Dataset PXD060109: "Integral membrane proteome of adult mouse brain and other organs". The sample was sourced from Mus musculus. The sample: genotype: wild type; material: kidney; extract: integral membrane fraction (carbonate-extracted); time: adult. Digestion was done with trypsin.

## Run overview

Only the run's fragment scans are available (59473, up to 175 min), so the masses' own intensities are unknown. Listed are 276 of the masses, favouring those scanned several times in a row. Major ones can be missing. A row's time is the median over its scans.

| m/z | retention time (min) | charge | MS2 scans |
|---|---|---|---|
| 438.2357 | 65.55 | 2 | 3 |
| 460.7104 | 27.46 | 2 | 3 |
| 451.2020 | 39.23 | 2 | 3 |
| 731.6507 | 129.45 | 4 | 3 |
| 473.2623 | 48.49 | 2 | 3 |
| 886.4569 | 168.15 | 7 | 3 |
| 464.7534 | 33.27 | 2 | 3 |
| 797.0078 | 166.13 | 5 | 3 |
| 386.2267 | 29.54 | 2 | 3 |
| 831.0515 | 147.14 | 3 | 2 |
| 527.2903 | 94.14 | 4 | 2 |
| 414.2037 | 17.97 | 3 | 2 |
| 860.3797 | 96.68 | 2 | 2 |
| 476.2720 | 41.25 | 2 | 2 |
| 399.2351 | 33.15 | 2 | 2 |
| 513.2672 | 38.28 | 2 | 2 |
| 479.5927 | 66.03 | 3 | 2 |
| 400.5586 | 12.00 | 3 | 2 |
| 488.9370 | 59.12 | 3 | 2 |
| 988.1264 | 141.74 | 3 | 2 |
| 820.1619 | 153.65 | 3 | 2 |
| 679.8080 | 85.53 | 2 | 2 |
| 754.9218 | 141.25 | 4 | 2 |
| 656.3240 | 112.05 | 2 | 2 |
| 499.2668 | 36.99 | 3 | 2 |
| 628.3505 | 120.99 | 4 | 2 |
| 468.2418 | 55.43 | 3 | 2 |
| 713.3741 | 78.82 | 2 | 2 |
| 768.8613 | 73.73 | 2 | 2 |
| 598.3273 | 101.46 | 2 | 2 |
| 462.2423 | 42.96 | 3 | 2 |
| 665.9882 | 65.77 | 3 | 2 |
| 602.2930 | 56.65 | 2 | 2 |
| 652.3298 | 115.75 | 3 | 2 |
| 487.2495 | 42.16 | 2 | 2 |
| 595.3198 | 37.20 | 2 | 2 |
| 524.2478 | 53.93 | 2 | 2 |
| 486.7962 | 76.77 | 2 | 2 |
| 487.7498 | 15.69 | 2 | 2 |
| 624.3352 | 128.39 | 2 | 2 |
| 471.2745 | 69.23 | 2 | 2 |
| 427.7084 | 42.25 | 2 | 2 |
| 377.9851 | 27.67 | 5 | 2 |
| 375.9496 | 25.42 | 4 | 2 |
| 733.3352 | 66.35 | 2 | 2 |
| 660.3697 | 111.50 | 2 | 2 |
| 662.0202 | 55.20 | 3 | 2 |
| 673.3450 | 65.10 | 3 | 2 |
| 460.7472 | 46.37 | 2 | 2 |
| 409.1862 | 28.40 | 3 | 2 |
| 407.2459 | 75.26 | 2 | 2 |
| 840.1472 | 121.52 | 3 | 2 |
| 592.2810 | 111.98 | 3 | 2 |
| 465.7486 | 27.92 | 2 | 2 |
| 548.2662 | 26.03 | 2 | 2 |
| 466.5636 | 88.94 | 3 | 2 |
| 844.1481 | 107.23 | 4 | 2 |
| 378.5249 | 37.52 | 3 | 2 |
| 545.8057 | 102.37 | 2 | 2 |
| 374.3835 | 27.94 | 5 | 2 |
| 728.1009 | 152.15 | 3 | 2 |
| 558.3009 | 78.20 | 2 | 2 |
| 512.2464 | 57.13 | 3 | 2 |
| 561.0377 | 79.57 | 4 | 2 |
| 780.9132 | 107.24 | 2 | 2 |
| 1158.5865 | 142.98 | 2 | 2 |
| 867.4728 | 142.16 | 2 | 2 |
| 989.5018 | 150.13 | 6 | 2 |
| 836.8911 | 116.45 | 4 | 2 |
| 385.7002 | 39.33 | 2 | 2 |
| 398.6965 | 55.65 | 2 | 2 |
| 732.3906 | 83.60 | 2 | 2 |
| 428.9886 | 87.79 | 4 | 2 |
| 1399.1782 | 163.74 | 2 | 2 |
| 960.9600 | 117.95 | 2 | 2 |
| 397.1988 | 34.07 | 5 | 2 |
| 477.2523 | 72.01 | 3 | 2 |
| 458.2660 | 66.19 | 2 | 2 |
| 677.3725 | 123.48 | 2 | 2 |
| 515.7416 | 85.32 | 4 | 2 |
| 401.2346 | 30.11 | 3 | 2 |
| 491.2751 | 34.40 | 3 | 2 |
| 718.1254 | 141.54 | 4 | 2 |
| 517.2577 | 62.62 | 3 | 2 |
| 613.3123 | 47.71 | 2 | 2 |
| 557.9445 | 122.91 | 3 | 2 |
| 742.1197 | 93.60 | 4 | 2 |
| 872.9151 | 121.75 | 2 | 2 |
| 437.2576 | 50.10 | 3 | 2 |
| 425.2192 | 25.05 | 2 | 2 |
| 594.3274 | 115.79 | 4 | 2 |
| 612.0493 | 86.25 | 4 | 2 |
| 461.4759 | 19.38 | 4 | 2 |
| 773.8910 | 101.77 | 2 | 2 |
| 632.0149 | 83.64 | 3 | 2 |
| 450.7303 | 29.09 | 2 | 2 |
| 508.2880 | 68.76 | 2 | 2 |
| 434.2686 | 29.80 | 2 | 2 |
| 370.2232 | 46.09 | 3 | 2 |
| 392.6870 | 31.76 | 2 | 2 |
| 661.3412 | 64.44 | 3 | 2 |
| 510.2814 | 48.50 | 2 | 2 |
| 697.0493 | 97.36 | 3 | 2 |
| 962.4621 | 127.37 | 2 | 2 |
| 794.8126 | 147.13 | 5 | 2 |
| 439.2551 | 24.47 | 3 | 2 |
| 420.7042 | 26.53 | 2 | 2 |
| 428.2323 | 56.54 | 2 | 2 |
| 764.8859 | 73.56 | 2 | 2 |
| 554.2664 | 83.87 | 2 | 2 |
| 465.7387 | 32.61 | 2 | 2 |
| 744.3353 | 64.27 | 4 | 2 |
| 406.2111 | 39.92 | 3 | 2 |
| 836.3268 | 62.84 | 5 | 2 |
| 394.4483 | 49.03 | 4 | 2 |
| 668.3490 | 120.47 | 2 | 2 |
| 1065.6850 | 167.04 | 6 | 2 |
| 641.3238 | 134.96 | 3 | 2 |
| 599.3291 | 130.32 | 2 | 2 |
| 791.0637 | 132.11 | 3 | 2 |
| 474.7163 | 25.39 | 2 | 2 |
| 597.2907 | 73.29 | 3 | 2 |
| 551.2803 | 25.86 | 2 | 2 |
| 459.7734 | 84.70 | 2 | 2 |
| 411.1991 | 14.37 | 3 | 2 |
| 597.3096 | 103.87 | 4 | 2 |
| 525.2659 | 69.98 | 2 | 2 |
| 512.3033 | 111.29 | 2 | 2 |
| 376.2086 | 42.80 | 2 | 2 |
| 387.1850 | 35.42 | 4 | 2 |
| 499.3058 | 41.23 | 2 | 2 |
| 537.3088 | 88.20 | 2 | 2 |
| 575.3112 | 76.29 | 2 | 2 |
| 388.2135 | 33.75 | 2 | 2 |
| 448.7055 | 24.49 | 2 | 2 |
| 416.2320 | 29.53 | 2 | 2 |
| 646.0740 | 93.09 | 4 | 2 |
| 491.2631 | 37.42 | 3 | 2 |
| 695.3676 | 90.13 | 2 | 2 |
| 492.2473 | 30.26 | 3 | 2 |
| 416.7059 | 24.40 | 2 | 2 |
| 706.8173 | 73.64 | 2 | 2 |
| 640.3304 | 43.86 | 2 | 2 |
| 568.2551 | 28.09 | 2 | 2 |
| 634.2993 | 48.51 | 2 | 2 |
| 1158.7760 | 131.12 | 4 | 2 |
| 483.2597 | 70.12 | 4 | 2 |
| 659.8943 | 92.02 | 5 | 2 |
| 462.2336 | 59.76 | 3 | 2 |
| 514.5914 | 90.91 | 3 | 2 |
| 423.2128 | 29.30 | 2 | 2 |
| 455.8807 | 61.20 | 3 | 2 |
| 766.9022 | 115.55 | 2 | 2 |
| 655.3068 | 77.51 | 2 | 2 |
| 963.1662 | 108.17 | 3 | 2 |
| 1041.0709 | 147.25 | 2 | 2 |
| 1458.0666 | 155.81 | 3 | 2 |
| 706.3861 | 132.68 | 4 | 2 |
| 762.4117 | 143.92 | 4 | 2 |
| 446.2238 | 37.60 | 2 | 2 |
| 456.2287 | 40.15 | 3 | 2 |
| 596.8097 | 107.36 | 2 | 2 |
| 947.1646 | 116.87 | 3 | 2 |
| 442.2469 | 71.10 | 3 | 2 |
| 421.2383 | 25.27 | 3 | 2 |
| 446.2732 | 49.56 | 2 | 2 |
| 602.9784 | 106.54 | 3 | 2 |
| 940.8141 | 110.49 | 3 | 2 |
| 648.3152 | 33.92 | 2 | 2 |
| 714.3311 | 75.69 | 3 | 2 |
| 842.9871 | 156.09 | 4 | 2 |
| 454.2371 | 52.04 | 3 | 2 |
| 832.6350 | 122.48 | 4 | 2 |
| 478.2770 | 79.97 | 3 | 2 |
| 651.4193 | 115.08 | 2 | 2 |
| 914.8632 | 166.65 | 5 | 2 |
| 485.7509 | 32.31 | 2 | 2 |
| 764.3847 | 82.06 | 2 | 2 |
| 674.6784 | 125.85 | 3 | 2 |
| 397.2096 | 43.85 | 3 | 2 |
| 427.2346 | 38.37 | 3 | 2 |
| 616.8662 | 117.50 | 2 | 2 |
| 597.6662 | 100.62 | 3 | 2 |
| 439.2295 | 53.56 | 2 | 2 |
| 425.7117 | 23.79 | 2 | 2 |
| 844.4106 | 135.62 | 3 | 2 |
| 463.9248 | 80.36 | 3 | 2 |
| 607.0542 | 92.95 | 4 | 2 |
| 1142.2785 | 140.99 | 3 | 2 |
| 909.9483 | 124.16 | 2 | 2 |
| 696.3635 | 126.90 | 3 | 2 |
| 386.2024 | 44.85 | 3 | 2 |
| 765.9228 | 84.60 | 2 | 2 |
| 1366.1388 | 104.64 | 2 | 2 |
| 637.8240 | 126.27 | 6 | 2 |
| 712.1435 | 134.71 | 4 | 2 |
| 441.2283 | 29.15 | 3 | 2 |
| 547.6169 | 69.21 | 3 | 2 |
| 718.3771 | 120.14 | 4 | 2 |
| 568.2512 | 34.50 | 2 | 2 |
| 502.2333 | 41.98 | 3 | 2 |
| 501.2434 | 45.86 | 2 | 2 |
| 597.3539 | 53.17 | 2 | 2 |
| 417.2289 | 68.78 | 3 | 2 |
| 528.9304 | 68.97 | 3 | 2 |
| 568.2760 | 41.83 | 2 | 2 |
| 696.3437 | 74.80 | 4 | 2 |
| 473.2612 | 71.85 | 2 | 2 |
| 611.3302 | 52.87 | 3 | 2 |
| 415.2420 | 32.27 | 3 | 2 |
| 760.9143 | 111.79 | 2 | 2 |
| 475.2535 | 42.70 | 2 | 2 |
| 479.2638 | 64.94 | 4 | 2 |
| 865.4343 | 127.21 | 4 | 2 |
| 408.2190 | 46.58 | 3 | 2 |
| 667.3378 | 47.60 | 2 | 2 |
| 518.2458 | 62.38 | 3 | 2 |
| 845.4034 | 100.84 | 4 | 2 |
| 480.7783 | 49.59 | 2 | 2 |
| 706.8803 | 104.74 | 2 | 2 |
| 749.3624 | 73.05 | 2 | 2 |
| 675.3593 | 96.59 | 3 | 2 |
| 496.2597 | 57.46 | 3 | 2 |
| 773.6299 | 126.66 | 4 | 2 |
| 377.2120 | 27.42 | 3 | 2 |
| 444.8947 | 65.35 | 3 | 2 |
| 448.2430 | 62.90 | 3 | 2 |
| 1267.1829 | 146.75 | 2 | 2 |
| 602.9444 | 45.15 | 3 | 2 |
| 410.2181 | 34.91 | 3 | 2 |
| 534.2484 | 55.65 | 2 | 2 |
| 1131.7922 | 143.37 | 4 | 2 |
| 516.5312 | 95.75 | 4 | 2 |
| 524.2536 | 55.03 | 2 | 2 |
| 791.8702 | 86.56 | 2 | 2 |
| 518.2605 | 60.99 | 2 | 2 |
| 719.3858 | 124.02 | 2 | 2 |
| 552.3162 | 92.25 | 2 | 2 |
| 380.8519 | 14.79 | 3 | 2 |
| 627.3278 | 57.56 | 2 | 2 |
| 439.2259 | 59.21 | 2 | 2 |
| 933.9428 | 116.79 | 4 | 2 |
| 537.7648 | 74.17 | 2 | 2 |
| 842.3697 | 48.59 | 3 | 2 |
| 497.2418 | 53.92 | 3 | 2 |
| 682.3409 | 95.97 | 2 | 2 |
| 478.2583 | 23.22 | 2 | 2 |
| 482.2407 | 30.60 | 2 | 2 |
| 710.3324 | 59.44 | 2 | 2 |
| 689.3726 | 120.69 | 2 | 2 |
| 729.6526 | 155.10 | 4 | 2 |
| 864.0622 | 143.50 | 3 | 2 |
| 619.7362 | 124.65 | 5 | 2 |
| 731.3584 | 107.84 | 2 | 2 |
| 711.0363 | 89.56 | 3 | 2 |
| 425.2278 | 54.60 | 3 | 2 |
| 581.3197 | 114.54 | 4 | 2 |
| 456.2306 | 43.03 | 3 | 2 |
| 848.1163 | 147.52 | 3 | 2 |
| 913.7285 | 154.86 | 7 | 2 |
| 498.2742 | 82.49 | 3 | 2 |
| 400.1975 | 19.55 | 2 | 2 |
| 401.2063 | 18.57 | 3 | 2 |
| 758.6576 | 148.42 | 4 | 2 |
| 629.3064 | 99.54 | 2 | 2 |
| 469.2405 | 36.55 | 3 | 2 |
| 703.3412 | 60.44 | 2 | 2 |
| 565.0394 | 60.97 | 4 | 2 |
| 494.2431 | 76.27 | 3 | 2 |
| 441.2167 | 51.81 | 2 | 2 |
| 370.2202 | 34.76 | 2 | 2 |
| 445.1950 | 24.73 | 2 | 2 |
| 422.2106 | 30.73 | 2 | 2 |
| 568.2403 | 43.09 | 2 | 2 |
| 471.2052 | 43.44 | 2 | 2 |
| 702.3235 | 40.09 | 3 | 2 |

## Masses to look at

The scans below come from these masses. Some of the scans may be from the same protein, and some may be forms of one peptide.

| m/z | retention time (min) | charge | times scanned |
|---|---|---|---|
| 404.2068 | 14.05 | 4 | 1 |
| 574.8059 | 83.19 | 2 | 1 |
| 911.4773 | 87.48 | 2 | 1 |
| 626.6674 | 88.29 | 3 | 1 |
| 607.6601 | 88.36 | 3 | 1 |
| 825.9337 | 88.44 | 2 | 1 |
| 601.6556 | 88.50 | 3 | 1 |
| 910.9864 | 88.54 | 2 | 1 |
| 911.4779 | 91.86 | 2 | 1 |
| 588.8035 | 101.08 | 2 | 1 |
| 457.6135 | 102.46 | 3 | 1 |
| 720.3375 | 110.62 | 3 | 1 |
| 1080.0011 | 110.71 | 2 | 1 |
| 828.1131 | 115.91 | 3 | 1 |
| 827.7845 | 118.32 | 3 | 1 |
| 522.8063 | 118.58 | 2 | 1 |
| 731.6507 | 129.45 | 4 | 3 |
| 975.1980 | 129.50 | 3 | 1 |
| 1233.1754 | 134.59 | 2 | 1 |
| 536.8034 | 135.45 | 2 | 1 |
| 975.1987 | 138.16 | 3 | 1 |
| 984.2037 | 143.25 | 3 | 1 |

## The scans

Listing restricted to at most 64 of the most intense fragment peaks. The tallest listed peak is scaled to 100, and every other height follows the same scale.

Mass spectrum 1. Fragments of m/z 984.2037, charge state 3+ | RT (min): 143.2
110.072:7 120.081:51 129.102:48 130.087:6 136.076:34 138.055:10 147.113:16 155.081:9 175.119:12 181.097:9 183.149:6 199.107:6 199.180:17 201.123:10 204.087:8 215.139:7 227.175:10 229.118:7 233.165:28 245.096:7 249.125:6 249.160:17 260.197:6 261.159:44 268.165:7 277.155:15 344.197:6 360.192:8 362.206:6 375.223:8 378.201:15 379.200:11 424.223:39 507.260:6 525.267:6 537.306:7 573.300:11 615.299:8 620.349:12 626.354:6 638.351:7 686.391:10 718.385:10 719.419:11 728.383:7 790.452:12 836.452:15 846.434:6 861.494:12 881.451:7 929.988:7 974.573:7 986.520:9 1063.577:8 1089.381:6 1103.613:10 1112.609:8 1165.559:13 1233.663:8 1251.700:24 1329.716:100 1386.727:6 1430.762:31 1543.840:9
Suggested sequence: TVEK[+27.9949]EILSDINGIMKPGLNAILGPTGGGK
Match confidence: very low, 15%
Lower-ranked matches: [+27.9949]-TVEKEILSDINGIMKPGLNAILGPTGGGK (very low, 15%)
The peaks do not settle the modification site.
Identified fragments, taking the likeliest candidate:
y(1)	147.113
y(3)	261.159
y(7)	573.300
y(8)	686.391
y(14)	1251.700
y(14)++	626.354
b(2)	201.123
b(5)	615.299
b(6)	728.383
y(1)-H2O	129.102
y(1)-NH3	130.087
y(23)-NH3++	1103.613

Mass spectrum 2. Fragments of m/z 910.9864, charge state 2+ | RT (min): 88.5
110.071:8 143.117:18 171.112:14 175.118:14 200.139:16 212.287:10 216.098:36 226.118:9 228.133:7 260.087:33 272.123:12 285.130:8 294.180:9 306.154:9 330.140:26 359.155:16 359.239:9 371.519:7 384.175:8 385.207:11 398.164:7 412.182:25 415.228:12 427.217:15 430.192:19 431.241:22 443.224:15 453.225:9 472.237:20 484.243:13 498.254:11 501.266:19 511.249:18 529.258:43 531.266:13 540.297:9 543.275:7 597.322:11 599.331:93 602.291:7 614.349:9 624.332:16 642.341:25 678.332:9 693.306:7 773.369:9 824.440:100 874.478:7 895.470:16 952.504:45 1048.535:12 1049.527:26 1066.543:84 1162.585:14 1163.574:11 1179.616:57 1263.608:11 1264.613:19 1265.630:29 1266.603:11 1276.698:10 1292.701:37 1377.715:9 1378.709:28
Suggested sequence: GLSGDVLINGAPQPAHFK
Match confidence: very high, 98%
Identified fragments:
y(2)	294.180
y(3)	431.241
y(5)	599.331
y(7)	824.440
y(8)	895.470
y(9)	952.504
y(10)	1066.543
y(11)	1179.616
y(12)	1292.701
b(2)	171.112
b(5)	430.192
b(6)	529.258
b(7)	642.341
y(10)-NH3	1049.527
y(11)-NH3	1162.585
b(5)-H2O	412.182
b(6)-H2O	511.249
b(7)-H2O	624.332
a(2)	143.117
a(6)	501.266
a(7)	614.349
internal-IN-CO	200.139
internal-PQ	226.118
internal-IN	228.133
internal-SGD	260.087
internal-GDV	272.123
internal-PAH	306.154
internal-SGDV	359.155
internal-GDVL	385.207
internal-PAHF	453.225
internal-PQPAH	531.266
internal-PQPAHF	678.332
Imm-H	110.071
Likely also present: SQNIITDSSSLNAEAIR/2 at m/z 909.96, with y(1) 175.118, b(2) 216.098, b(3) 330.140, y(3) 359.239, b(4) 443.224, y(12) 1263.608

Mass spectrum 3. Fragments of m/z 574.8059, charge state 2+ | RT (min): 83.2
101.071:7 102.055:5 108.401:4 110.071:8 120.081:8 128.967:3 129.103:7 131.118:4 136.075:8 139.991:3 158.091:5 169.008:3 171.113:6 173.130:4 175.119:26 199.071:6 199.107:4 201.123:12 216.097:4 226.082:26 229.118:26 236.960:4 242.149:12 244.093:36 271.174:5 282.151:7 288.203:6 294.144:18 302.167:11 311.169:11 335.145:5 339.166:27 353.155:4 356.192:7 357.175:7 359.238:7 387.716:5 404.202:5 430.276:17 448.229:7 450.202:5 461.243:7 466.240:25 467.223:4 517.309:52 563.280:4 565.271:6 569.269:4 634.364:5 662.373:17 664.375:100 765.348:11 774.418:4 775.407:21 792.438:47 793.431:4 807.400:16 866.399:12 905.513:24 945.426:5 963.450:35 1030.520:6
Suggested sequence: ENLQFSAALR
Match confidence: very high, 99%
Identified fragments:
y(1)	175.119
y(2)	288.203
y(3)	359.238
y(4)	430.276
y(5)	517.309
y(6)	664.375
y(7)	792.438
y(8)	905.513
b(2)	244.093
b(3)	357.175
y(1)-NH3	158.091
y(2)-NH3	271.174
y(7)-H2O	774.418
y(7)-NH3	775.407
y(7)-H2O++	387.716
b(2)-H2O	226.082
b(3)-H2O	339.166
b(4)-H2O	467.223
a(1)	102.055
a(2)	216.097
internal-LQ	242.149
internal-NLQ	356.192
Imm-Q	101.071
Imm-F	120.081
Likely also present: HGGTIPVVPTAEFQDR/3 at m/z 575.30, with b(4) 353.155, b(5) 466.240, y(4) 565.271, y(6) 765.348, y(7) 866.399, y(8) 963.450

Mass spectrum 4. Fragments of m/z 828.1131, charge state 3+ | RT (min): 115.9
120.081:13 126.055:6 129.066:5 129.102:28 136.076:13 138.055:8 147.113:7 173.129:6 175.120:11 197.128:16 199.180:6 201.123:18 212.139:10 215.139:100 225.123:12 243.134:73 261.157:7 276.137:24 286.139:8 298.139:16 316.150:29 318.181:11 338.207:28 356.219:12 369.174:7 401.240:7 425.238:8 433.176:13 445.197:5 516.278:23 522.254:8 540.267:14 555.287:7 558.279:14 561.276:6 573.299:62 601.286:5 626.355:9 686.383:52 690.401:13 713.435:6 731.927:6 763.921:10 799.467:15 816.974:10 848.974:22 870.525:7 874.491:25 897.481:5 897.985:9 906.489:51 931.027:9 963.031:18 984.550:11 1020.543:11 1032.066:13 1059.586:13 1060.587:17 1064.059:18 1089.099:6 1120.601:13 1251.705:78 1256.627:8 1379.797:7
Suggested sequence: EILSDIN[+0.9840]GIM[+15.9949]KPGLNAILGPTGGGK
Match confidence: very high, 99%
Identified fragments:
y(1)	147.113
y(3)	261.157
y(6)	516.278
y(7)	573.299
y(8)	686.383
y(9)	799.467
y(11)	984.550
y(14)	1251.705
y(14)++	626.355
y(15)	1379.797
y(15)++	690.401
y(16)++	763.921
y(18)++	848.974
y(19)++	906.489
y(20)++	963.031
y(21)++	1020.543
y(22)++	1064.059
y(23)++	1120.601
b(2)	243.134
b(3)	356.219
b(5)	558.279
y(1)-H2O	129.102
y(7)-H2O	555.287
y(16)-CH4SO++	731.927
y(18)-CH4SO++	816.974
y(19)-CH4SO++	874.491
y(19)-H2O++	897.481
y(20)-CH4SO++	931.027
y(22)-CH4SO++	1032.066
b(2)-H2O	225.123
b(3)-H2O	338.207
b(4)-H2O	425.238
b(5)-H2O	540.267
a(2)	215.139
internal-LS-CO	173.129
internal-LS	201.123
internal-M[+15.9949]K	276.137
internal-IN[+0.9840]G	286.139
internal-LSD-H2O	298.139
internal-LSD	316.150
internal-N[+0.9840]GIM[+15.9949]	433.176
y(19)-H2O++ isotope	897.985

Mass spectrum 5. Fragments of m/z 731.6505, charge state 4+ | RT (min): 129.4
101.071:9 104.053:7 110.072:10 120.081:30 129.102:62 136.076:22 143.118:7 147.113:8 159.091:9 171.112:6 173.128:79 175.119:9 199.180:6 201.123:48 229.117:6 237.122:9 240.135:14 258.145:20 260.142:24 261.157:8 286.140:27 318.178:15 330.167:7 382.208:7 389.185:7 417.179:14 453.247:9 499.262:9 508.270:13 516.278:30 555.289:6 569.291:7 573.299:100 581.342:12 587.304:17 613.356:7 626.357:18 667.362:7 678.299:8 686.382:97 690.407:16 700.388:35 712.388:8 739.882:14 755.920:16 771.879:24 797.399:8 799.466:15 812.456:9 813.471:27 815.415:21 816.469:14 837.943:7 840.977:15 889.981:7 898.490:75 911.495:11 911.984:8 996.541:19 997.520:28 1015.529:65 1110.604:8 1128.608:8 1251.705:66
Compared with scan 4, this peptide measures about 441.26 Da heavier. Shared peaks include scan 4's y(3), y(6), y(7), y(8), y(9), y(14), y(14)++ and y(15)++.
Suggested sequence: TVEKEILSDIN[+0.9840]GIMKPGLNAILGPTGGGK
Match confidence: very high, 99%
Identified fragments:
y(1)	147.113
y(3)	261.157
y(4)	318.178
y(6)	516.278
y(7)	573.299
y(8)	686.382
y(9)	799.466
y(14)	1251.705
y(14)++	626.357
y(15)++	690.407
y(16)++	755.920
y(18)++	840.977
y(19)++	898.490
b(2)	201.123
b(3)	330.167
b(5)	587.304
b(6)	700.388
b(7)	813.471
b(9)	1015.529
b(9)++	508.270
b(10)	1128.608
y(1)-H2O	129.102
y(7)-H2O	555.289
y(19)-NH3++	889.981
b(5)-H2O	569.291
b(9)-H2O	997.520
b(9)-H2O++	499.262
b(10)-H2O	1110.604
a(2)	173.128
internal-GI-CO	143.118
internal-GI	171.112
internal-VE	229.117
internal-EK-H2O	240.135
internal-EK	258.145
internal-MK	260.142
internal-IN[+0.9840]G	286.140
internal-PGLN	382.208
internal-N[+0.9840]GIM	417.179
internal-PGLNA	453.247
Imm-M	104.053

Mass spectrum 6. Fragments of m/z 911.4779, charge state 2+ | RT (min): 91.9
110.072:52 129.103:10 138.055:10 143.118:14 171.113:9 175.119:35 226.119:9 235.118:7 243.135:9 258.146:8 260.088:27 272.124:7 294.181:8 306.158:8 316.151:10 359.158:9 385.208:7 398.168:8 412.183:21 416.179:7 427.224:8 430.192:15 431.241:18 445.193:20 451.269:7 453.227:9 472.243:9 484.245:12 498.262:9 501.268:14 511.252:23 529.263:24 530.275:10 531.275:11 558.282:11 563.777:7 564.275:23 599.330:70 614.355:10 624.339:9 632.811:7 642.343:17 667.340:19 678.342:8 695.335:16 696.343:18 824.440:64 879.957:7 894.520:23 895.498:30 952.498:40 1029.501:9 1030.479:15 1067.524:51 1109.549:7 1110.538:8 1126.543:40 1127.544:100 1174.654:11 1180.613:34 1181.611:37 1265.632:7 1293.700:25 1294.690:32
Compared with scan 2, the neutral mass is about 0.98 Da heavier. The peaks in common include scan 2's b(5), b(6), b(7), y(2), y(3), y(5), y(7) and y(9). Shifted by that mass: that scan's y(10) to 1067.524, y(11) to 1180.613, y(12) to 1293.700.
Suggested sequence: GLSGDVLIN[+0.9840]GAPQPAHFK
Match confidence: very high, 99%
Identified fragments:
y(2)	294.181
y(3)	431.241
y(5)	599.330
y(7)	824.440
y(9)	952.498
y(10)	1067.524
y(11)	1180.613
y(12)	1293.700
b(2)	171.113
b(3)	258.146
b(5)	430.192
b(6)	529.263
b(7)	642.343
y(1)-H2O	129.103
b(5)-H2O	412.183
b(6)-H2O	511.252
b(7)-H2O	624.339
a(2)	143.118
a(6)	501.268
a(7)	614.355
internal-PQ	226.119
internal-SGD	260.088
internal-GDV	272.124
internal-PAH	306.158
internal-SGDV	359.158
internal-GDVL	385.208
internal-PAHF	453.227
Imm-H	110.072
y(11) isotope	1181.611

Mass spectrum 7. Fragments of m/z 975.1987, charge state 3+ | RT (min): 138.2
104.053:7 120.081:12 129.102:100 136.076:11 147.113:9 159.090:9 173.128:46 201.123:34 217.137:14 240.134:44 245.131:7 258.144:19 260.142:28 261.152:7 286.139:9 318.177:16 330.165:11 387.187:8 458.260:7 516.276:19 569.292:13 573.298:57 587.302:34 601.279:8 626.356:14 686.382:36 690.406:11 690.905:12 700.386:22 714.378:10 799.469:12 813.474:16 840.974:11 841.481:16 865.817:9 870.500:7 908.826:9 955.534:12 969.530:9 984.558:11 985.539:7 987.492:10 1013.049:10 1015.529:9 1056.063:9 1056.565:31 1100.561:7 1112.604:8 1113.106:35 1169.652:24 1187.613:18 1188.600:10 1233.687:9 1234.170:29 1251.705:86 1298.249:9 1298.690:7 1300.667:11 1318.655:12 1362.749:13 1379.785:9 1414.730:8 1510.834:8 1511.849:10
Same neutral mass as scan 5, at another charge, but 9 min later. The peaks in common include scan 5's y(6), y(7), y(8), y(9), y(14), y(14)++, y(15)++ and y(18)++.
Suggested sequence: TVEKEILSDIN[+0.9840]GIMKPGLNAILGPTGGGK
Match confidence: high, 95%
Identified fragments:
y(1)	147.113
y(3)	261.152
y(4)	318.177
y(6)	516.276
y(7)	573.298
y(8)	686.382
y(9)	799.469
y(10)	870.500
y(11)	984.558
y(14)	1251.705
y(14)++	626.356
y(15)	1379.785
y(15)++	690.406
y(16)	1510.834
y(18)++	840.974
y(22)++	1056.063
y(23)++	1112.604
b(2)	201.123
b(3)	330.165
b(4)	458.260
b(5)	587.302
b(6)	700.386
b(7)	813.474
b(9)	1015.529
b(12)	1300.667
y(1)-H2O	129.102
b(5)-H2O	569.292
a(2)	173.128
prec-NH3+++	969.530
internal-IM-CO	217.137
internal-EK-H2O	240.134
internal-IM	245.131
internal-EK	258.144
internal-MK	260.142
internal-IN[+0.9840]G	286.139
internal-EKE	387.187
Imm-M	104.053
y(15)++ isotope	690.905
y(18)++ isotope	841.481
y(16) isotope	1511.849

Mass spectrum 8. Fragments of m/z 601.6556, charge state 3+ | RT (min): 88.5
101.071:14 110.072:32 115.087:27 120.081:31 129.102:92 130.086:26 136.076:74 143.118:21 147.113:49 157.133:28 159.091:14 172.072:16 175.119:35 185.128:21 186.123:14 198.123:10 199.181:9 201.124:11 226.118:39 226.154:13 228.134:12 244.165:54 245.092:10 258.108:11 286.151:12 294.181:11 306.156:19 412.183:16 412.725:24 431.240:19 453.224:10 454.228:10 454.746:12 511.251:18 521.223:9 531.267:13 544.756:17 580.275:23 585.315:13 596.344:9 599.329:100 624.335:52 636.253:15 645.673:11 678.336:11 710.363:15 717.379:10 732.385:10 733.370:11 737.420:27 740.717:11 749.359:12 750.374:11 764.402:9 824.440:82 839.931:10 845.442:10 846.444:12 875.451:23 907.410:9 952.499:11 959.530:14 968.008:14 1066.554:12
Against scan 2, this peptide measures about 18.01 Da lighter. Shared peaks include that scan's y(2), y(3), y(5), y(7) and y(9). Shifted by that mass: that scan's b(5) to 412.183, b(6) to 511.251, b(7) to 624.335.
Suggested sequence: GLSGD[-18.0106]VLINGAPQPAHFK
Match confidence: low, 60%
Lower-ranked matches: GLS[-18.0106]GDVLINGAPQPAHFK (very low, 25%)
The peaks do not settle the modification site.
Identified fragments, taking the likeliest candidate:
y(1)	147.113
y(2)	294.181
y(3)	431.240
y(5)	599.329
y(7)	824.440
y(7)++	412.725
y(9)	952.499
b(5)	412.183
b(6)	511.251
b(7)	624.335
b(8)	737.420
y(1)-H2O	129.102
y(1)-NH3	130.086
y(6)-NH3	710.363
y(15)-H2O++	764.402
a(2)	143.118
a(7)	596.344
internal-GAP	226.118
internal-PAH	306.156
internal-PAHF	453.224
internal-PQPAH	531.267
internal-PQPAHF	678.336
Imm-Q	101.071
Imm-H	110.072
Imm-F	120.081

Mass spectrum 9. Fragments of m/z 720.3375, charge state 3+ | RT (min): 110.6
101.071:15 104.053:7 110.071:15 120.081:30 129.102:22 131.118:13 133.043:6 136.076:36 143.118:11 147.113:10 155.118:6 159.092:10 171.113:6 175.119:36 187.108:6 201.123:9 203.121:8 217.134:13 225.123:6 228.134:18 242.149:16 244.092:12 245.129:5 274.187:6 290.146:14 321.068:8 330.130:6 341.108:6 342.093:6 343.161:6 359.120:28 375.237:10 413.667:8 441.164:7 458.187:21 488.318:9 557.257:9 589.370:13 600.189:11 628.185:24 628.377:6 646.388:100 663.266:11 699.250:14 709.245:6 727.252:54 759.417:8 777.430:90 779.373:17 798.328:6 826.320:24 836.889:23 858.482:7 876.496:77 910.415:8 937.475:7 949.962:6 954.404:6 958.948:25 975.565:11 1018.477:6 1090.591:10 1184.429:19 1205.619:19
Suggested sequence: C[+57.0215]C[+57.0215]SGYVVQDDVVMGTLTVR
Match confidence: very high, 99%
Identified fragments:
y(1)	175.119
y(2)	274.187
y(3)	375.237
y(4)	488.318
y(5)	589.370
y(6)	646.388
y(7)	777.430
y(8)	876.496
y(9)	975.565
y(10)	1090.591
y(11)	1205.619
b(2)	321.068
b(5)	628.185
b(6)	727.252
b(7)	826.320
b(10)	1184.429
y(6)-H2O	628.377
y(7)-H2O	759.417
y(8)-H2O	858.482
b(6)-H2O	709.245
a(1)	133.043
a(5)	600.189
a(7)	798.328
internal-TV	201.123
internal-VQ	228.134
internal-QD	244.092
internal-DDV	330.130
internal-VQD	343.161
internal-QDD	359.120
internal-VQDD	458.187
Imm-Q	101.071
Imm-M	104.053
Imm-Y	136.076

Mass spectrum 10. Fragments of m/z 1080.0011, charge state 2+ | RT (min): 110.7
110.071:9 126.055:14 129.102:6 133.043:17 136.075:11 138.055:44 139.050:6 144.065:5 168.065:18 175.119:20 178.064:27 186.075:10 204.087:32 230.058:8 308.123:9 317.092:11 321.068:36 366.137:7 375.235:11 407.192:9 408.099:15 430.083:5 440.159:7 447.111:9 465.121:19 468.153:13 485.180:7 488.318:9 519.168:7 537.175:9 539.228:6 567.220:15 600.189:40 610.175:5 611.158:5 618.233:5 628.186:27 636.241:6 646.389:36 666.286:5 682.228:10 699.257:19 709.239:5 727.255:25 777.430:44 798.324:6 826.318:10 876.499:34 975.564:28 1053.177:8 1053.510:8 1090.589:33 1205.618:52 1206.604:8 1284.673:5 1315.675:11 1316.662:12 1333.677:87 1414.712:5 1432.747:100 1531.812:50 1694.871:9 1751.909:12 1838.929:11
Same neutral mass as scan 9, at another charge and at about the same time. Recurring here: that scan's y(3), y(4), y(6), y(7), y(8), y(9), y(10) and y(11).
Suggested sequence: C[+57.0215]C[+57.0215]SGYVVQDDVVMGTLTVR
Match confidence: very high, 99%
Identified fragments:
y(1)	175.119
y(3)	375.235
y(4)	488.318
y(6)	646.389
y(7)	777.430
y(8)	876.499
y(9)	975.564
y(10)	1090.589
y(11)	1205.618
y(12)	1333.677
y(13)	1432.747
y(14)	1531.812
y(15)	1694.871
y(16)	1751.909
y(17)	1838.929
b(2)	321.068
b(3)	408.099
b(4)	465.121
b(5)	628.186
b(6)	727.255
b(7)	826.318
y(12)-H2O	1315.675
b(4)-H2O	447.111
b(5)-H2O	610.175
b(6)-H2O	709.239
a(1)	133.043
a(5)	600.189
a(6)	699.257
a(7)	798.324
internal-SGY	308.123
internal-SGYV	407.192
internal-C[+57.0215]SGY	468.153
Imm-Y	136.075

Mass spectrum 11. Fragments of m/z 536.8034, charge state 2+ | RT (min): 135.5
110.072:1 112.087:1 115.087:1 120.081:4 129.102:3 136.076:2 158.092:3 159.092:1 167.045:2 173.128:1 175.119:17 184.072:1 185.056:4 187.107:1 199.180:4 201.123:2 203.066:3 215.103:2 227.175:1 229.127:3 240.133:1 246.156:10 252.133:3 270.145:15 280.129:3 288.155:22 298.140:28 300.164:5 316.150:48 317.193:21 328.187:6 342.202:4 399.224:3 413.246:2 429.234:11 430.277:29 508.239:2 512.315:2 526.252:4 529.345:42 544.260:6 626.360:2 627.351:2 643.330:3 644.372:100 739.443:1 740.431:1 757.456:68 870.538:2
Suggested sequence: [+27.9949]-SSLLDVLAAR
Match confidence: high, 90%
Identified fragments:
y(1)	175.119
y(2)	246.156
y(3)	317.193
y(4)	430.277
y(5)	529.345
y(6)	644.372
y(7)	757.456
y(8)	870.538
b(2)	203.066
b(3)	316.150
b(4)	429.234
b(5)	544.260
b(6)	643.330
y(1)-NH3	158.092
y(2)-NH3	229.127
y(3)-NH3	300.164
y(4)-NH3	413.246
y(5)-NH3	512.315
y(6)-H2O	626.360
y(6)-NH3	627.351
y(7)-H2O	739.443
y(7)-NH3	740.431
b(2)-H2O	185.056
b(3)-H2O	298.140
b(5)-H2O	526.252
a(3)	288.155
internal-SL-CO	173.128
internal-DV-CO	187.107
internal-LL-CO	199.180
internal-SL	201.123
internal-DV	215.103
internal-LL	227.175
internal-LDV	328.187
internal-LLD	342.202
internal-DVLA	399.224
Imm-R-NH3	112.087

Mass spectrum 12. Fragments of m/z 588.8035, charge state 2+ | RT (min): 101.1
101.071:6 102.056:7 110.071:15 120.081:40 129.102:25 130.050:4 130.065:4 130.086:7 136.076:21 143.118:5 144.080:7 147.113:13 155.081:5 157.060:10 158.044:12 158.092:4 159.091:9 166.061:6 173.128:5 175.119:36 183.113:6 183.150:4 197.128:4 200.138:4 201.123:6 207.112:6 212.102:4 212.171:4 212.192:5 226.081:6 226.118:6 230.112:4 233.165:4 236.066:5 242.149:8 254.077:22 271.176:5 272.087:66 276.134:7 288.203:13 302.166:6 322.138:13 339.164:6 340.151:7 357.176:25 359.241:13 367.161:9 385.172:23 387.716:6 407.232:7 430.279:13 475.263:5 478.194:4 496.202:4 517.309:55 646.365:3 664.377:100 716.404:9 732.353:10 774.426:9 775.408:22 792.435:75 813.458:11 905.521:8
Relative to scan 3, the neutral mass is about 28.00 Da heavier. The peaks in common include scan 3's y(1), y(2), y(3), y(4), y(5), y(6), y(7) and y(8). Shifted by that mass: scan 3's b(2) to 272.087, b(3) to 385.172.
Suggested sequence: [+27.9949]-ENLQFSAALR
Match confidence: high, 85%
Identified fragments:
y(1)	175.119
y(2)	288.203
y(3)	359.241
y(4)	430.279
y(5)	517.309
y(6)	664.377
y(7)	792.435
y(8)	905.521
b(1)	158.044
b(2)	272.087
b(3)	385.172
y(1)-NH3	158.092
y(2)-NH3	271.176
y(6)-H2O	646.365
y(7)-H2O	774.426
y(7)-NH3	775.408
y(7)-H2O++	387.716
b(2)-H2O	254.077
b(3)-H2O	367.161
b(4)-NH3	496.202
a(1)	130.050
a(3)	357.176
internal-SAA-H2O	212.102
internal-SAA	230.112
internal-LQ	242.149
internal-QF	276.134
Imm-Q	101.071
Imm-E	102.056
Imm-F	120.081

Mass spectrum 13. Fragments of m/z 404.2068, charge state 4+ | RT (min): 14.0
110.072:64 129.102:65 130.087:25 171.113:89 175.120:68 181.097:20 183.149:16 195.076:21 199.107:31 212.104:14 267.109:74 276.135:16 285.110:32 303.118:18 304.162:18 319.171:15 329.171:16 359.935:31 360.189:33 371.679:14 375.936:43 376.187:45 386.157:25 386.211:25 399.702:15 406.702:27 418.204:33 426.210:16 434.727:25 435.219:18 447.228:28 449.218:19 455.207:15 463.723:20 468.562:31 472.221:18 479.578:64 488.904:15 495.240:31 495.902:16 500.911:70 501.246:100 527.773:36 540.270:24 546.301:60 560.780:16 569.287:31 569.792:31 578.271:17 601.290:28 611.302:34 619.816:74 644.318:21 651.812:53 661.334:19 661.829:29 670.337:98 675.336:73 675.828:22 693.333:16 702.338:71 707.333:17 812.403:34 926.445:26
Suggested sequence: LPTTM[+15.9949]KNHEKNER
Match confidence: very high, 99%
Identified fragments:
y(1)	175.120
y(2)	304.162
y(3)	418.204
y(4)	546.301
y(5)	675.336
y(6)	812.403
y(6)++	406.702
y(7)	926.445
y(7)++	463.723
y(8)++	527.773
y(9)++	601.290
y(10)++	651.812
y(11)++	702.338
y(11)+++	468.562
y(12)+++	500.911
y(12)++++	375.936
y(5)-H2O++	329.171
y(7)-NH3++	455.207
y(9)-CH4SO++	569.287
y(10)-CH4SO++	619.816
y(11)-CH4SO++	670.337
y(11)-H2O++	693.333
a(2)	183.149
prec-H2O++++	399.702
Imm-H	110.072
y(12)++++ isotope	376.187
y(12)+++ isotope	501.246
y(9)-CH4SO++ isotope	569.792

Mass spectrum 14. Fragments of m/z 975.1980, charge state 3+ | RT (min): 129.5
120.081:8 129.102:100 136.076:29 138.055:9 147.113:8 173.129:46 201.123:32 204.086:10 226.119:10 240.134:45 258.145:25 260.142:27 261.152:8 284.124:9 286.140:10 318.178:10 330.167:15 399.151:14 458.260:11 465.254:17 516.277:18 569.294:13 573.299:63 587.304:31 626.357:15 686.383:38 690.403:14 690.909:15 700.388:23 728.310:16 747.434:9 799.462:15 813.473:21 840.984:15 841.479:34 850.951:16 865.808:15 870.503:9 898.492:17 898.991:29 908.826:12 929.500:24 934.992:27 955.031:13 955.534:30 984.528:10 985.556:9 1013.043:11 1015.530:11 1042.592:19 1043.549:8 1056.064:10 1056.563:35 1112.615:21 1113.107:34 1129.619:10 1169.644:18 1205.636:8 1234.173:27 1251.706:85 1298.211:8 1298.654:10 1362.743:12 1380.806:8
Same neutral mass as scan 5, at another charge and at about the same time. Shared peaks include that scan's y(7), y(8), y(9), y(14), y(14)++, y(15)++, y(18)++ and y(19)++.
Suggested sequence: TVEKEILSDIN[+0.9840]GIMKPGLNAILGPTGGGK
Match confidence: high, 95%
Identified fragments:
y(1)	147.113
y(3)	261.152
y(4)	318.178
y(6)	516.277
y(7)	573.299
y(8)	686.383
y(9)	799.462
y(10)	870.503
y(14)	1251.706
y(14)++	626.357
y(15)++	690.403
y(18)++	840.984
y(19)++	898.492
y(20)++	955.031
y(22)++	1056.064
y(23)++	1112.615
b(2)	201.123
b(3)	330.167
b(4)	458.260
b(5)	587.304
b(6)	700.388
b(7)	813.473
b(9)	1015.530
y(1)-H2O	129.102
b(5)-H2O	569.294
a(2)	173.129
internal-EK-H2O	240.134
internal-EK	258.145
internal-MK	260.142
internal-IN[+0.9840]G	286.140
y(15)++ isotope	690.909
y(19)++ isotope	898.991
y(23)++ isotope	1113.107

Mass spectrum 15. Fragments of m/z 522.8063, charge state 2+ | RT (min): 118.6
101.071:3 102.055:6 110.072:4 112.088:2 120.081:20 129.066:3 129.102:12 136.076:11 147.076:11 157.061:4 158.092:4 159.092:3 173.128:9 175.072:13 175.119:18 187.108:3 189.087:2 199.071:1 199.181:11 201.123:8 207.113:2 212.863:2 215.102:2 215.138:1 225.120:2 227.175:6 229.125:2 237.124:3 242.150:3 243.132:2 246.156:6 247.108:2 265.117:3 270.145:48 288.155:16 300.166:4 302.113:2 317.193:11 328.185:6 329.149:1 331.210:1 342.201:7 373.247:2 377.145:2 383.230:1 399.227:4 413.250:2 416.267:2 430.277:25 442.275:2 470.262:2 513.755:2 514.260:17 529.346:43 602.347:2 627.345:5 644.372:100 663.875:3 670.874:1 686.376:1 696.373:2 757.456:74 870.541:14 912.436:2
Compared with scan 11, the neutral mass is about 27.99 Da lighter. The peaks in common include that scan's y(1), y(2), y(3), y(4), y(5), y(6), y(7) and y(8). Moved by the same mass: that scan's b(2) to 175.072, b(3) to 288.155.
Suggested sequence: SSLLDVLAAR
Match confidence: very high, 99%
Identified fragments:
y(1)	175.119
y(2)	246.156
y(3)	317.193
y(4)	430.277
y(5)	529.346
y(6)	644.372
y(7)	757.456
y(8)	870.541
b(2)	175.072
b(3)	288.155
y(1)-NH3	158.092
y(3)-NH3	300.166
y(4)-NH3	413.250
y(6)-NH3	627.345
b(2)-H2O	157.061
b(3)-H2O	270.145
b(4)-H2O	383.230
a(2)	147.076
internal-SL-CO	173.128
internal-DV-CO	187.108
internal-LL-CO	199.181
internal-SL	201.123
internal-DV	215.102
internal-LL	227.175
internal-LDV	328.185
internal-LLD	342.201
internal-DVLA	399.227
Imm-R-NH3	112.088

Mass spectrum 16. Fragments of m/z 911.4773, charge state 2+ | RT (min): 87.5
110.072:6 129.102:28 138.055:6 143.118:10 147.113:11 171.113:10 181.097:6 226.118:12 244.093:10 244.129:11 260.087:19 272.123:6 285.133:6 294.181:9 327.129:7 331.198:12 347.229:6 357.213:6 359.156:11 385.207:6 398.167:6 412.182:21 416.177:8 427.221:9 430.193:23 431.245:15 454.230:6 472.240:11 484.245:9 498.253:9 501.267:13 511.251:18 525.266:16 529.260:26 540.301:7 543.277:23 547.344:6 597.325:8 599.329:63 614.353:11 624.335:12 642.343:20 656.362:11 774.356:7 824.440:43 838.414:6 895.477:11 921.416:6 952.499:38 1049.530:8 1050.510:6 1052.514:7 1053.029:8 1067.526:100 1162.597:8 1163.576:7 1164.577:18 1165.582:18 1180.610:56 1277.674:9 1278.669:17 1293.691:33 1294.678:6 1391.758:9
Same precursor as scan 6, but 4 min earlier. Shared peaks include that scan's b(7), y(2), y(5), y(7), y(9), y(10), y(11) and y(12).
Suggested sequence: GLSGDVLIN[+0.9840]GAPQPAHFK
Match confidence: very high, 99%
Identified fragments:
y(1)	147.113
y(2)	294.181
y(5)	599.329
y(7)	824.440
y(8)	895.477
y(9)	952.499
y(10)	1067.526
y(11)	1180.610
y(12)	1293.691
b(2)	171.113
b(5)	430.193
b(6)	529.260
b(7)	642.343
y(1)-H2O	129.102
y(11)-NH3	1163.576
b(5)-H2O	412.182
b(6)-H2O	511.251
b(7)-H2O	624.335
a(2)	143.118
a(6)	501.267
a(7)	614.353
internal-PQ	226.118
internal-N[+0.9840]GA	244.093
internal-SGD	260.087
internal-GDV	272.123
internal-HF	285.133
internal-SGDV	359.156
internal-GDVL	385.207
Imm-H	110.072

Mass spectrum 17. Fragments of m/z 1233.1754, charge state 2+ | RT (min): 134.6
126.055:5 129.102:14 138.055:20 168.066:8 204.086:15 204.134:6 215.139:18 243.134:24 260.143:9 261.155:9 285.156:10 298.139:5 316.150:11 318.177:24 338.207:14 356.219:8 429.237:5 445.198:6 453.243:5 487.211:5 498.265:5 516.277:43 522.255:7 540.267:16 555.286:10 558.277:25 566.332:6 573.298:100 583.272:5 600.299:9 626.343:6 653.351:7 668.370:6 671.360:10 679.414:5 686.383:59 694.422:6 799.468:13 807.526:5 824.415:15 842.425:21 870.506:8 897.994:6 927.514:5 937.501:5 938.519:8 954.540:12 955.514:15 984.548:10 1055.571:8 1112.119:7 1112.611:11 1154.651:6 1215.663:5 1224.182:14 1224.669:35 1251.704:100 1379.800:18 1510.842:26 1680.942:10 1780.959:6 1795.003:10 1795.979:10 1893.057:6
Relative to scan 4, the neutral mass is about 16.98 Da lighter. The peaks in common include that scan's y(3), y(6), y(7), y(8), y(9), y(11), y(14) and y(15). Moved by the same mass, divided by the ion's charge: scan 4's y(19)++ to 897.994, y(20)++ to 954.540, y(22)++ to 1055.571, y(23)++ to 1112.119.
Suggested sequence: EILSDINGIMKPGLNAILGPTGGGK
Match confidence: very high, 99%
Identified fragments:
y(2)	204.134
y(3)	261.155
y(4)	318.177
y(6)	516.277
y(7)	573.298
y(8)	686.383
y(9)	799.468
y(10)	870.506
y(11)	984.548
y(13)	1154.651
y(14)	1251.704
y(15)	1379.800
y(16)	1510.842
y(18)	1680.942
y(19)	1795.003
y(19)++	897.994
y(20)++	954.540
y(22)++	1055.571
y(23)++	1112.119
b(2)	243.134
b(3)	356.219
b(5)	558.277
b(6)	671.360
b(8)	842.425
b(9)	955.514
b(18)	1893.057
y(1)-H2O	129.102
y(6)-H2O	498.265
y(7)-H2O	555.286
y(8)-H2O	668.370
b(3)-H2O	338.207
b(5)-H2O	540.267
b(6)-H2O	653.351
b(8)-H2O	824.415
b(9)-H2O	937.501
b(18)-NH3++	938.519
a(2)	215.139
a(9)	927.514
prec-NH3++	1224.669
internal-MK	260.143
internal-ING	285.156
internal-LSD-H2O	298.139
internal-LSD	316.150
internal-ILSD	429.237
internal-PGLNA	453.243
internal-PGLNAI	566.332
y(23)++ isotope	1112.611

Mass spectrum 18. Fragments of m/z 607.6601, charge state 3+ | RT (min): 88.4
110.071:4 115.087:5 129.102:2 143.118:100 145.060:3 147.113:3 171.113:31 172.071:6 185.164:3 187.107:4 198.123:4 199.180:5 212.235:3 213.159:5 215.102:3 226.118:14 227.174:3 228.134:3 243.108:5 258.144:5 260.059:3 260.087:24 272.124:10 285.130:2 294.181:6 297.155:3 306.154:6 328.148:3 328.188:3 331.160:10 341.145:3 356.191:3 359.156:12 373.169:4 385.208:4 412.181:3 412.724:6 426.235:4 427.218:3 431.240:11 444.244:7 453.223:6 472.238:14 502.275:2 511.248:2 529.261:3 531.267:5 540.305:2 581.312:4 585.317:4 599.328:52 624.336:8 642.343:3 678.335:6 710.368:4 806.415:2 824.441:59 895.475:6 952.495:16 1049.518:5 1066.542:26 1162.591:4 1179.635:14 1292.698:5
The same neutral mass as scan 2, at another charge and at about the same time. Recurring here: scan 2's y(3), y(5), y(7), y(8), y(9), y(10), y(11) and y(12).
Suggested sequence: GLSGDVLINGAPQPAHFK
Match confidence: very high, 99%
Identified fragments:
y(1)	147.113
y(2)	294.181
y(3)	431.240
y(4)	502.275
y(5)	599.328
y(7)	824.441
y(7)++	412.724
y(8)	895.475
y(9)	952.495
y(10)	1066.542
y(11)	1179.635
y(12)	1292.698
b(2)	171.113
b(3)	258.144
b(6)	529.261
b(7)	642.343
y(1)-H2O	129.102
y(6)-NH3	710.368
y(10)-NH3	1049.518
y(11)-NH3	1162.591
b(4)-H2O	297.155
b(5)-H2O	412.181
b(6)-H2O	511.248
b(7)-H2O	624.336
a(2)	143.118
internal-SG	145.060
internal-NG	172.071
internal-VL-CO	185.164
internal-DV-CO	187.107
internal-PQ-CO	198.123
internal-LI-CO	199.180
internal-VL	213.159
internal-DV	215.102
internal-PQ	226.118
internal-LI	227.174
internal-IN	228.134
internal-NGA	243.108
internal-SGD	260.087
internal-GDV	272.124
internal-PAH	306.154
internal-DVL	328.188
internal-INGA	356.191
internal-SGDV	359.156
internal-LSGD	373.169
internal-GDVL	385.208
internal-PAHF	453.223
internal-PQPAH	531.267
internal-PQPAHF	678.335
Imm-H	110.071

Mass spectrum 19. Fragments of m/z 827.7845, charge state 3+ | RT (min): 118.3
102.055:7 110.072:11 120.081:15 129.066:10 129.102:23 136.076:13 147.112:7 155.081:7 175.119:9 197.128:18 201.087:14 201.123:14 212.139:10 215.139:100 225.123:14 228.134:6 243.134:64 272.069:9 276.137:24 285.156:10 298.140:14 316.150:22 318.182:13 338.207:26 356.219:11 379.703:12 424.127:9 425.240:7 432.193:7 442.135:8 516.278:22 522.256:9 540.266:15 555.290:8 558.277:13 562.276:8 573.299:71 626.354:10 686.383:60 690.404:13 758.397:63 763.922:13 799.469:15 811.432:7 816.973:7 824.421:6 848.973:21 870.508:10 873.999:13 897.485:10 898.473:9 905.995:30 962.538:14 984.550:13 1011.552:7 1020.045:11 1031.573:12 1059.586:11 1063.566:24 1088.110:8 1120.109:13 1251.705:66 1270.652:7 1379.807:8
Relative to scan 4, the neutral mass is about 0.99 Da lighter. Shared peaks include that scan's y(9), y(11), y(14), y(14)++, y(15), y(15)++, y(16)++ and y(18)++. Shifted by that mass, divided by the ion's charge: scan 4's y(19)++ to 905.995, y(20)++ to 962.538, y(21)++ to 1020.045, y(22)++ to 1063.566, y(23)++ to 1120.109.
Suggested sequence: EILSDINGIM[+15.9949]KPGLNAILGPTGGGK
Match confidence: very high, 99%
Identified fragments:
y(1)	147.112
y(6)	516.278
y(7)	573.299
y(8)	686.383
y(9)	799.469
y(10)	870.508
y(11)	984.550
y(14)	1251.705
y(14)++	626.354
y(15)	1379.807
y(15)++	690.404
y(16)++	763.922
y(18)++	848.973
y(19)++	905.995
y(20)++	962.538
y(21)++	1020.045
y(22)++	1063.566
y(23)++	1120.109
b(2)	243.134
b(3)	356.219
b(5)	558.277
y(1)-H2O	129.102
y(7)-H2O	555.290
y(18)-CH4SO++	816.973
y(19)-CH4SO++	873.999
y(19)-NH3++	897.485
y(22)-CH4SO++	1031.573
y(23)-CH4SO++	1088.110
b(2)-H2O	225.123
b(3)-H2O	338.207
b(4)-H2O	425.240
b(5)-H2O	540.266
b(8)-H2O	824.421
a(1)	102.055
a(2)	215.139
internal-PG	155.081
internal-LS	201.123
internal-IN	228.134
internal-M[+15.9949]K	276.137
internal-ING	285.156
internal-LSD-H2O	298.140
internal-LSD	316.150
internal-NGIM[+15.9949]	432.193

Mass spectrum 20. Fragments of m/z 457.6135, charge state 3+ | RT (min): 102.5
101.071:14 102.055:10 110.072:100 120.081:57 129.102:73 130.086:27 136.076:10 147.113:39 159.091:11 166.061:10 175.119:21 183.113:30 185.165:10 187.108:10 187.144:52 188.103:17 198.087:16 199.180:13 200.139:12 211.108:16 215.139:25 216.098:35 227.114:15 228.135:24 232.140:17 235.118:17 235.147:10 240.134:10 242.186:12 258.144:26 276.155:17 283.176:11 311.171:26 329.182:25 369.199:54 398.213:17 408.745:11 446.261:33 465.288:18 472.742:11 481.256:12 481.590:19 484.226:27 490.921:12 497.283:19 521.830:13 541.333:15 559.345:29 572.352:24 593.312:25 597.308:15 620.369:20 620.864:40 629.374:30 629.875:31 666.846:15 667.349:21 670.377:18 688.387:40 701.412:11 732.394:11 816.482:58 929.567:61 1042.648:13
Suggested sequence: INTIIKELGLEK
Match confidence: very high, 99%
Identified fragments:
y(1)	147.113
y(2)	276.155
y(4)	446.261
y(5)	559.345
y(6)	688.387
y(7)	816.482
y(7)++	408.745
y(8)	929.567
y(8)++	465.288
y(9)	1042.648
y(9)++	521.830
y(10)++	572.352
y(11)++	629.374
b(2)	228.135
b(3)	329.182
y(1)-H2O	129.102
y(1)-NH3	130.086
y(2)-H2O	258.144
y(5)-H2O	541.333
y(6)-H2O	670.377
y(11)-H2O++	620.369
y(11)-NH3++	620.864
b(2)-NH3	211.108
b(3)-H2O	311.171
a(2)	200.139
internal-TI-CO	187.144
internal-NT-CO	188.103
internal-NT-H2O	198.087
internal-TI	215.139
internal-NT	216.098
internal-IK	242.186
Imm-E	102.055
y(11)++ isotope	629.875
Likely also present: SRPGVPHPDIQFHFLPSQVIDHGR/6 at m/z 456.91, with y(1) 175.119, y(2) 232.140, y(3) 369.199, b(4) 398.213, y(4) 484.226, b(5) 497.283, y(5) 597.308

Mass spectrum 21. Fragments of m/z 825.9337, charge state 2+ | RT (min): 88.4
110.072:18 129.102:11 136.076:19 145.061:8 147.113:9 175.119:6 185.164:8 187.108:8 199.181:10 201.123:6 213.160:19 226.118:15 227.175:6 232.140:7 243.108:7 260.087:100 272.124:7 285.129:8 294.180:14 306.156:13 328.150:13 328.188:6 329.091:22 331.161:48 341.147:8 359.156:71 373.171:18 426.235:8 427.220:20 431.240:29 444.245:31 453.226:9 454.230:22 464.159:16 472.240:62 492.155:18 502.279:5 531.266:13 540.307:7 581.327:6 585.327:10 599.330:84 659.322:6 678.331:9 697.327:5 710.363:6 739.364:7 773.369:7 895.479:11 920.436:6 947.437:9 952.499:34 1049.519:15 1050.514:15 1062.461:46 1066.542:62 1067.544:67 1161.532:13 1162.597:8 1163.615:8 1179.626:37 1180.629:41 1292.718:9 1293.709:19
Compared with scan 2, this peptide measures about 170.11 Da lighter. Recurring here: scan 2's y(2), y(3), y(5), y(8), y(9), y(10), y(11) and y(12). Moved by the same mass: scan 2's b(5) to 260.087 (b(3) here), b(6) to 359.156 (b(4) here), b(7) to 472.240 (b(5) here).
Suggested sequence: SGDVLINGAPQPAHFK
Match confidence: very high, 99%
Identified fragments:
y(1)	147.113
y(2)	294.180
y(3)	431.240
y(4)	502.279
y(5)	599.330
y(8)	895.479
y(9)	952.499
y(10)	1066.542
y(11)	1179.626
y(12)	1292.718
b(2)	145.061
b(3)	260.087
b(4)	359.156
b(5)	472.240
b(6)	585.327
y(1)-H2O	129.102
y(6)-NH3	710.363
y(10)-NH3	1049.519
y(11)-NH3	1162.597
b(4)-H2O	341.147
b(5)-H2O	454.230
b(8)-NH3	739.364
a(4)	331.161
a(5)	444.245
internal-VL-CO	185.164
internal-LI-CO	199.181
internal-VL	213.160
internal-PQ	226.118
internal-LI	227.175
internal-NGA	243.108
internal-GDV	272.124
internal-PAH	306.156
internal-DVL	328.188
internal-PAHF	453.226
internal-PQPAH	531.266
internal-PQPAHF	678.331
Imm-H	110.072
y(10)-NH3 isotope	1050.514
y(10) isotope	1067.544
y(11) isotope	1180.629

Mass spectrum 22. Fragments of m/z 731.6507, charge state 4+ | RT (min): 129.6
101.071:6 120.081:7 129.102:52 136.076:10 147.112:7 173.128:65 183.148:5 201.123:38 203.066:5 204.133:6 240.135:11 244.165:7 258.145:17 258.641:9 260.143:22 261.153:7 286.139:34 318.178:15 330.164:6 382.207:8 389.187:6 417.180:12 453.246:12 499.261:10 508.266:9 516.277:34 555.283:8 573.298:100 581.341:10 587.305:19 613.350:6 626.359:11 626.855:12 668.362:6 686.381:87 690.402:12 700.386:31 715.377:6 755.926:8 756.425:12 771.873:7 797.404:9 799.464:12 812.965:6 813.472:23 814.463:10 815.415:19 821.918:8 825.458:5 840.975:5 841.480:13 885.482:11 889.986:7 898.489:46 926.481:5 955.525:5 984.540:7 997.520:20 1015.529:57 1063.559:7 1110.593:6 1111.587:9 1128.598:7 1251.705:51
The same neutral mass as scan 7, at another charge, but 9 min earlier. Recurring here: scan 7's y(7), y(8), y(9), y(11), y(14), y(14)++, y(15)++ and y(18)++.
Suggested sequence: TVEKEILSDIN[+0.9840]GIMKPGLNAILGPTGGGK
Match confidence: high, 95%
Identified fragments:
y(1)	147.112
y(2)	204.133
y(3)	261.153
y(4)	318.178
y(6)	516.277
y(6)++	258.641
y(7)	573.298
y(8)	686.381
y(9)	799.464
y(11)	984.540
y(14)	1251.705
y(14)++	626.359
y(15)++	690.402
y(16)++	755.926
y(18)++	840.975
y(19)++	898.489
b(2)	201.123
b(3)	330.164
b(5)	587.305
b(6)	700.386
b(7)	813.472
b(9)	1015.529
b(9)++	508.266
b(10)	1128.598
b(16)++	885.482
b(28)+++	926.481
y(1)-H2O	129.102
y(7)-H2O	555.283
y(8)-H2O	668.362
y(19)-NH3++	889.986
b(9)-H2O	997.520
b(9)-H2O++	499.261
b(10)-H2O	1110.593
b(10)-NH3	1111.587
a(2)	173.128
internal-SD	203.066
internal-EK-H2O	240.135
internal-EK	258.145
internal-MK	260.143
internal-IN[+0.9840]G	286.139
internal-PGLN	382.207
internal-N[+0.9840]GIM	417.180
internal-PGLNA	453.246
y(14)++ isotope	626.855
y(16)++ isotope	756.425

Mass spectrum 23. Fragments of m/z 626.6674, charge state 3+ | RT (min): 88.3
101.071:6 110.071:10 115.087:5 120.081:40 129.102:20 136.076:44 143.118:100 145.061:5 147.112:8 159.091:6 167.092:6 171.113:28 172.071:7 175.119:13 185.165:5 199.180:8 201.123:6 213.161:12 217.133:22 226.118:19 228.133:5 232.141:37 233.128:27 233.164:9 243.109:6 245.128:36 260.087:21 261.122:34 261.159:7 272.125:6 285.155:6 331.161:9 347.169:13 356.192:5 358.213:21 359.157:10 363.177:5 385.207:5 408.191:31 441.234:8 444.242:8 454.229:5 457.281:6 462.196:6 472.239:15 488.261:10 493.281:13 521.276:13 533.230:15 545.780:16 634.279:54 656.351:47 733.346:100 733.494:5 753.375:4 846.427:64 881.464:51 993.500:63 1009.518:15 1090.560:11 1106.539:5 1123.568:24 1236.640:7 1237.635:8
Suggested sequence: GLSGDVLINGAPQPAH[+57.0215]FK
Match confidence: low, 40%
Identified fragments:
y(1)	147.112
y(3)	488.261
y(5)	656.351
y(7)	881.464
y(7)++	441.234
y(9)	1009.518
y(10)	1123.568
y(11)	1236.640
b(2)	171.113
y(1)-H2O	129.102
y(10)-NH3	1106.539
a(2)	143.118
internal-GAP	226.118
internal-NGA	243.109
internal-SGD	260.087
internal-GDV	272.125
internal-ING	285.155
internal-INGA	356.192
internal-SGDV	359.157
internal-PAH[+57.0215]	363.177
internal-GDVL	385.207
Imm-Q	101.071
Imm-H	110.071
Imm-F	120.081
y(11) isotope	1237.635

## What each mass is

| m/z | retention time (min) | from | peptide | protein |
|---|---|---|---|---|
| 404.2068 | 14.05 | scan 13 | LPTTM[+15.9949]KNHEKNER | Abcg2 |
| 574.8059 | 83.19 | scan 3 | ENLQFSAALR | Abcg2 |
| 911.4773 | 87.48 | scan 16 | GLSGDVLIN[+0.9840]GAPQPAHFK | Abcg2 |
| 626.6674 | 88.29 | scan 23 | GLSGDVLINGAPQPAH[+57.0215]FK (only a guess) | Abcg2, if the peptide is right |
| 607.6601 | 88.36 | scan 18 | GLSGDVLINGAPQPAHFK | Abcg2 |
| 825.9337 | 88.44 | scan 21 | SGDVLINGAPQPAHFK | Abcg2 |
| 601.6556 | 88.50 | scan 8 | GLSGD[-18.0106]VLINGAPQPAHFK (site uncertain) | Abcg2 |
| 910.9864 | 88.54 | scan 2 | GLSGDVLINGAPQPAHFK | Abcg2 |
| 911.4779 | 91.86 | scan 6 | GLSGDVLIN[+0.9840]GAPQPAHFK | Abcg2 |
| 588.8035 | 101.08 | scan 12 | [+27.9949]-ENLQFSAALR | Abcg2 |
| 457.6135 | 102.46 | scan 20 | INTIIKELGLEK | Abcg2 |
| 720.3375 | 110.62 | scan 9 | C[+57.0215]C[+57.0215]SGYVVQDDVVMGTLTVR | Abcg2 |
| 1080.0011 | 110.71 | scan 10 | C[+57.0215]C[+57.0215]SGYVVQDDVVMGTLTVR | Abcg2 |
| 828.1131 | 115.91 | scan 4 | EILSDIN[+0.9840]GIM[+15.9949]KPGLNAILGPTGGGK | Abcg2 |
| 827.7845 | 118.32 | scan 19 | EILSDINGIM[+15.9949]KPGLNAILGPTGGGK | Abcg2 |
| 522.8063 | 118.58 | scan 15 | SSLLDVLAAR | Abcg2 |
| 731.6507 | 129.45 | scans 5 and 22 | TVEKEILSDIN[+0.9840]GIMKPGLNAILGPTGGGK | Abcg2 |
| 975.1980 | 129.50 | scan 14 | TVEKEILSDIN[+0.9840]GIMKPGLNAILGPTGGGK | Abcg2 |
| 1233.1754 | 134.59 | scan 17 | EILSDINGIMKPGLNAILGPTGGGK | Abcg2 |
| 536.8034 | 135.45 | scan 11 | [+27.9949]-SSLLDVLAAR | Abcg2 |
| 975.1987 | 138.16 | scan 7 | TVEKEILSDIN[+0.9840]GIMKPGLNAILGPTGGGK | Abcg2 |
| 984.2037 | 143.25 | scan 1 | TVEK[+27.9949]EILSDINGIMKPGLNAILGPTGGGK (only a guess) | Abcg2, if the peptide is right |

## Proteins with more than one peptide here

- Scans 2, 3, 4, 5, 6, 7, 8, 9, 10, 11, 12, 13, 14, 15, 16, 17, 18, 19, 20, 21 and 22: 9 peptides of Broad substrate specificity ATP-binding cassette transporter ABCG2 (Abcg2, Q7TMS5). These scans cover residues 57-95 and 100-171 of its 657 residues. Scans 1 and 23 may belong here too.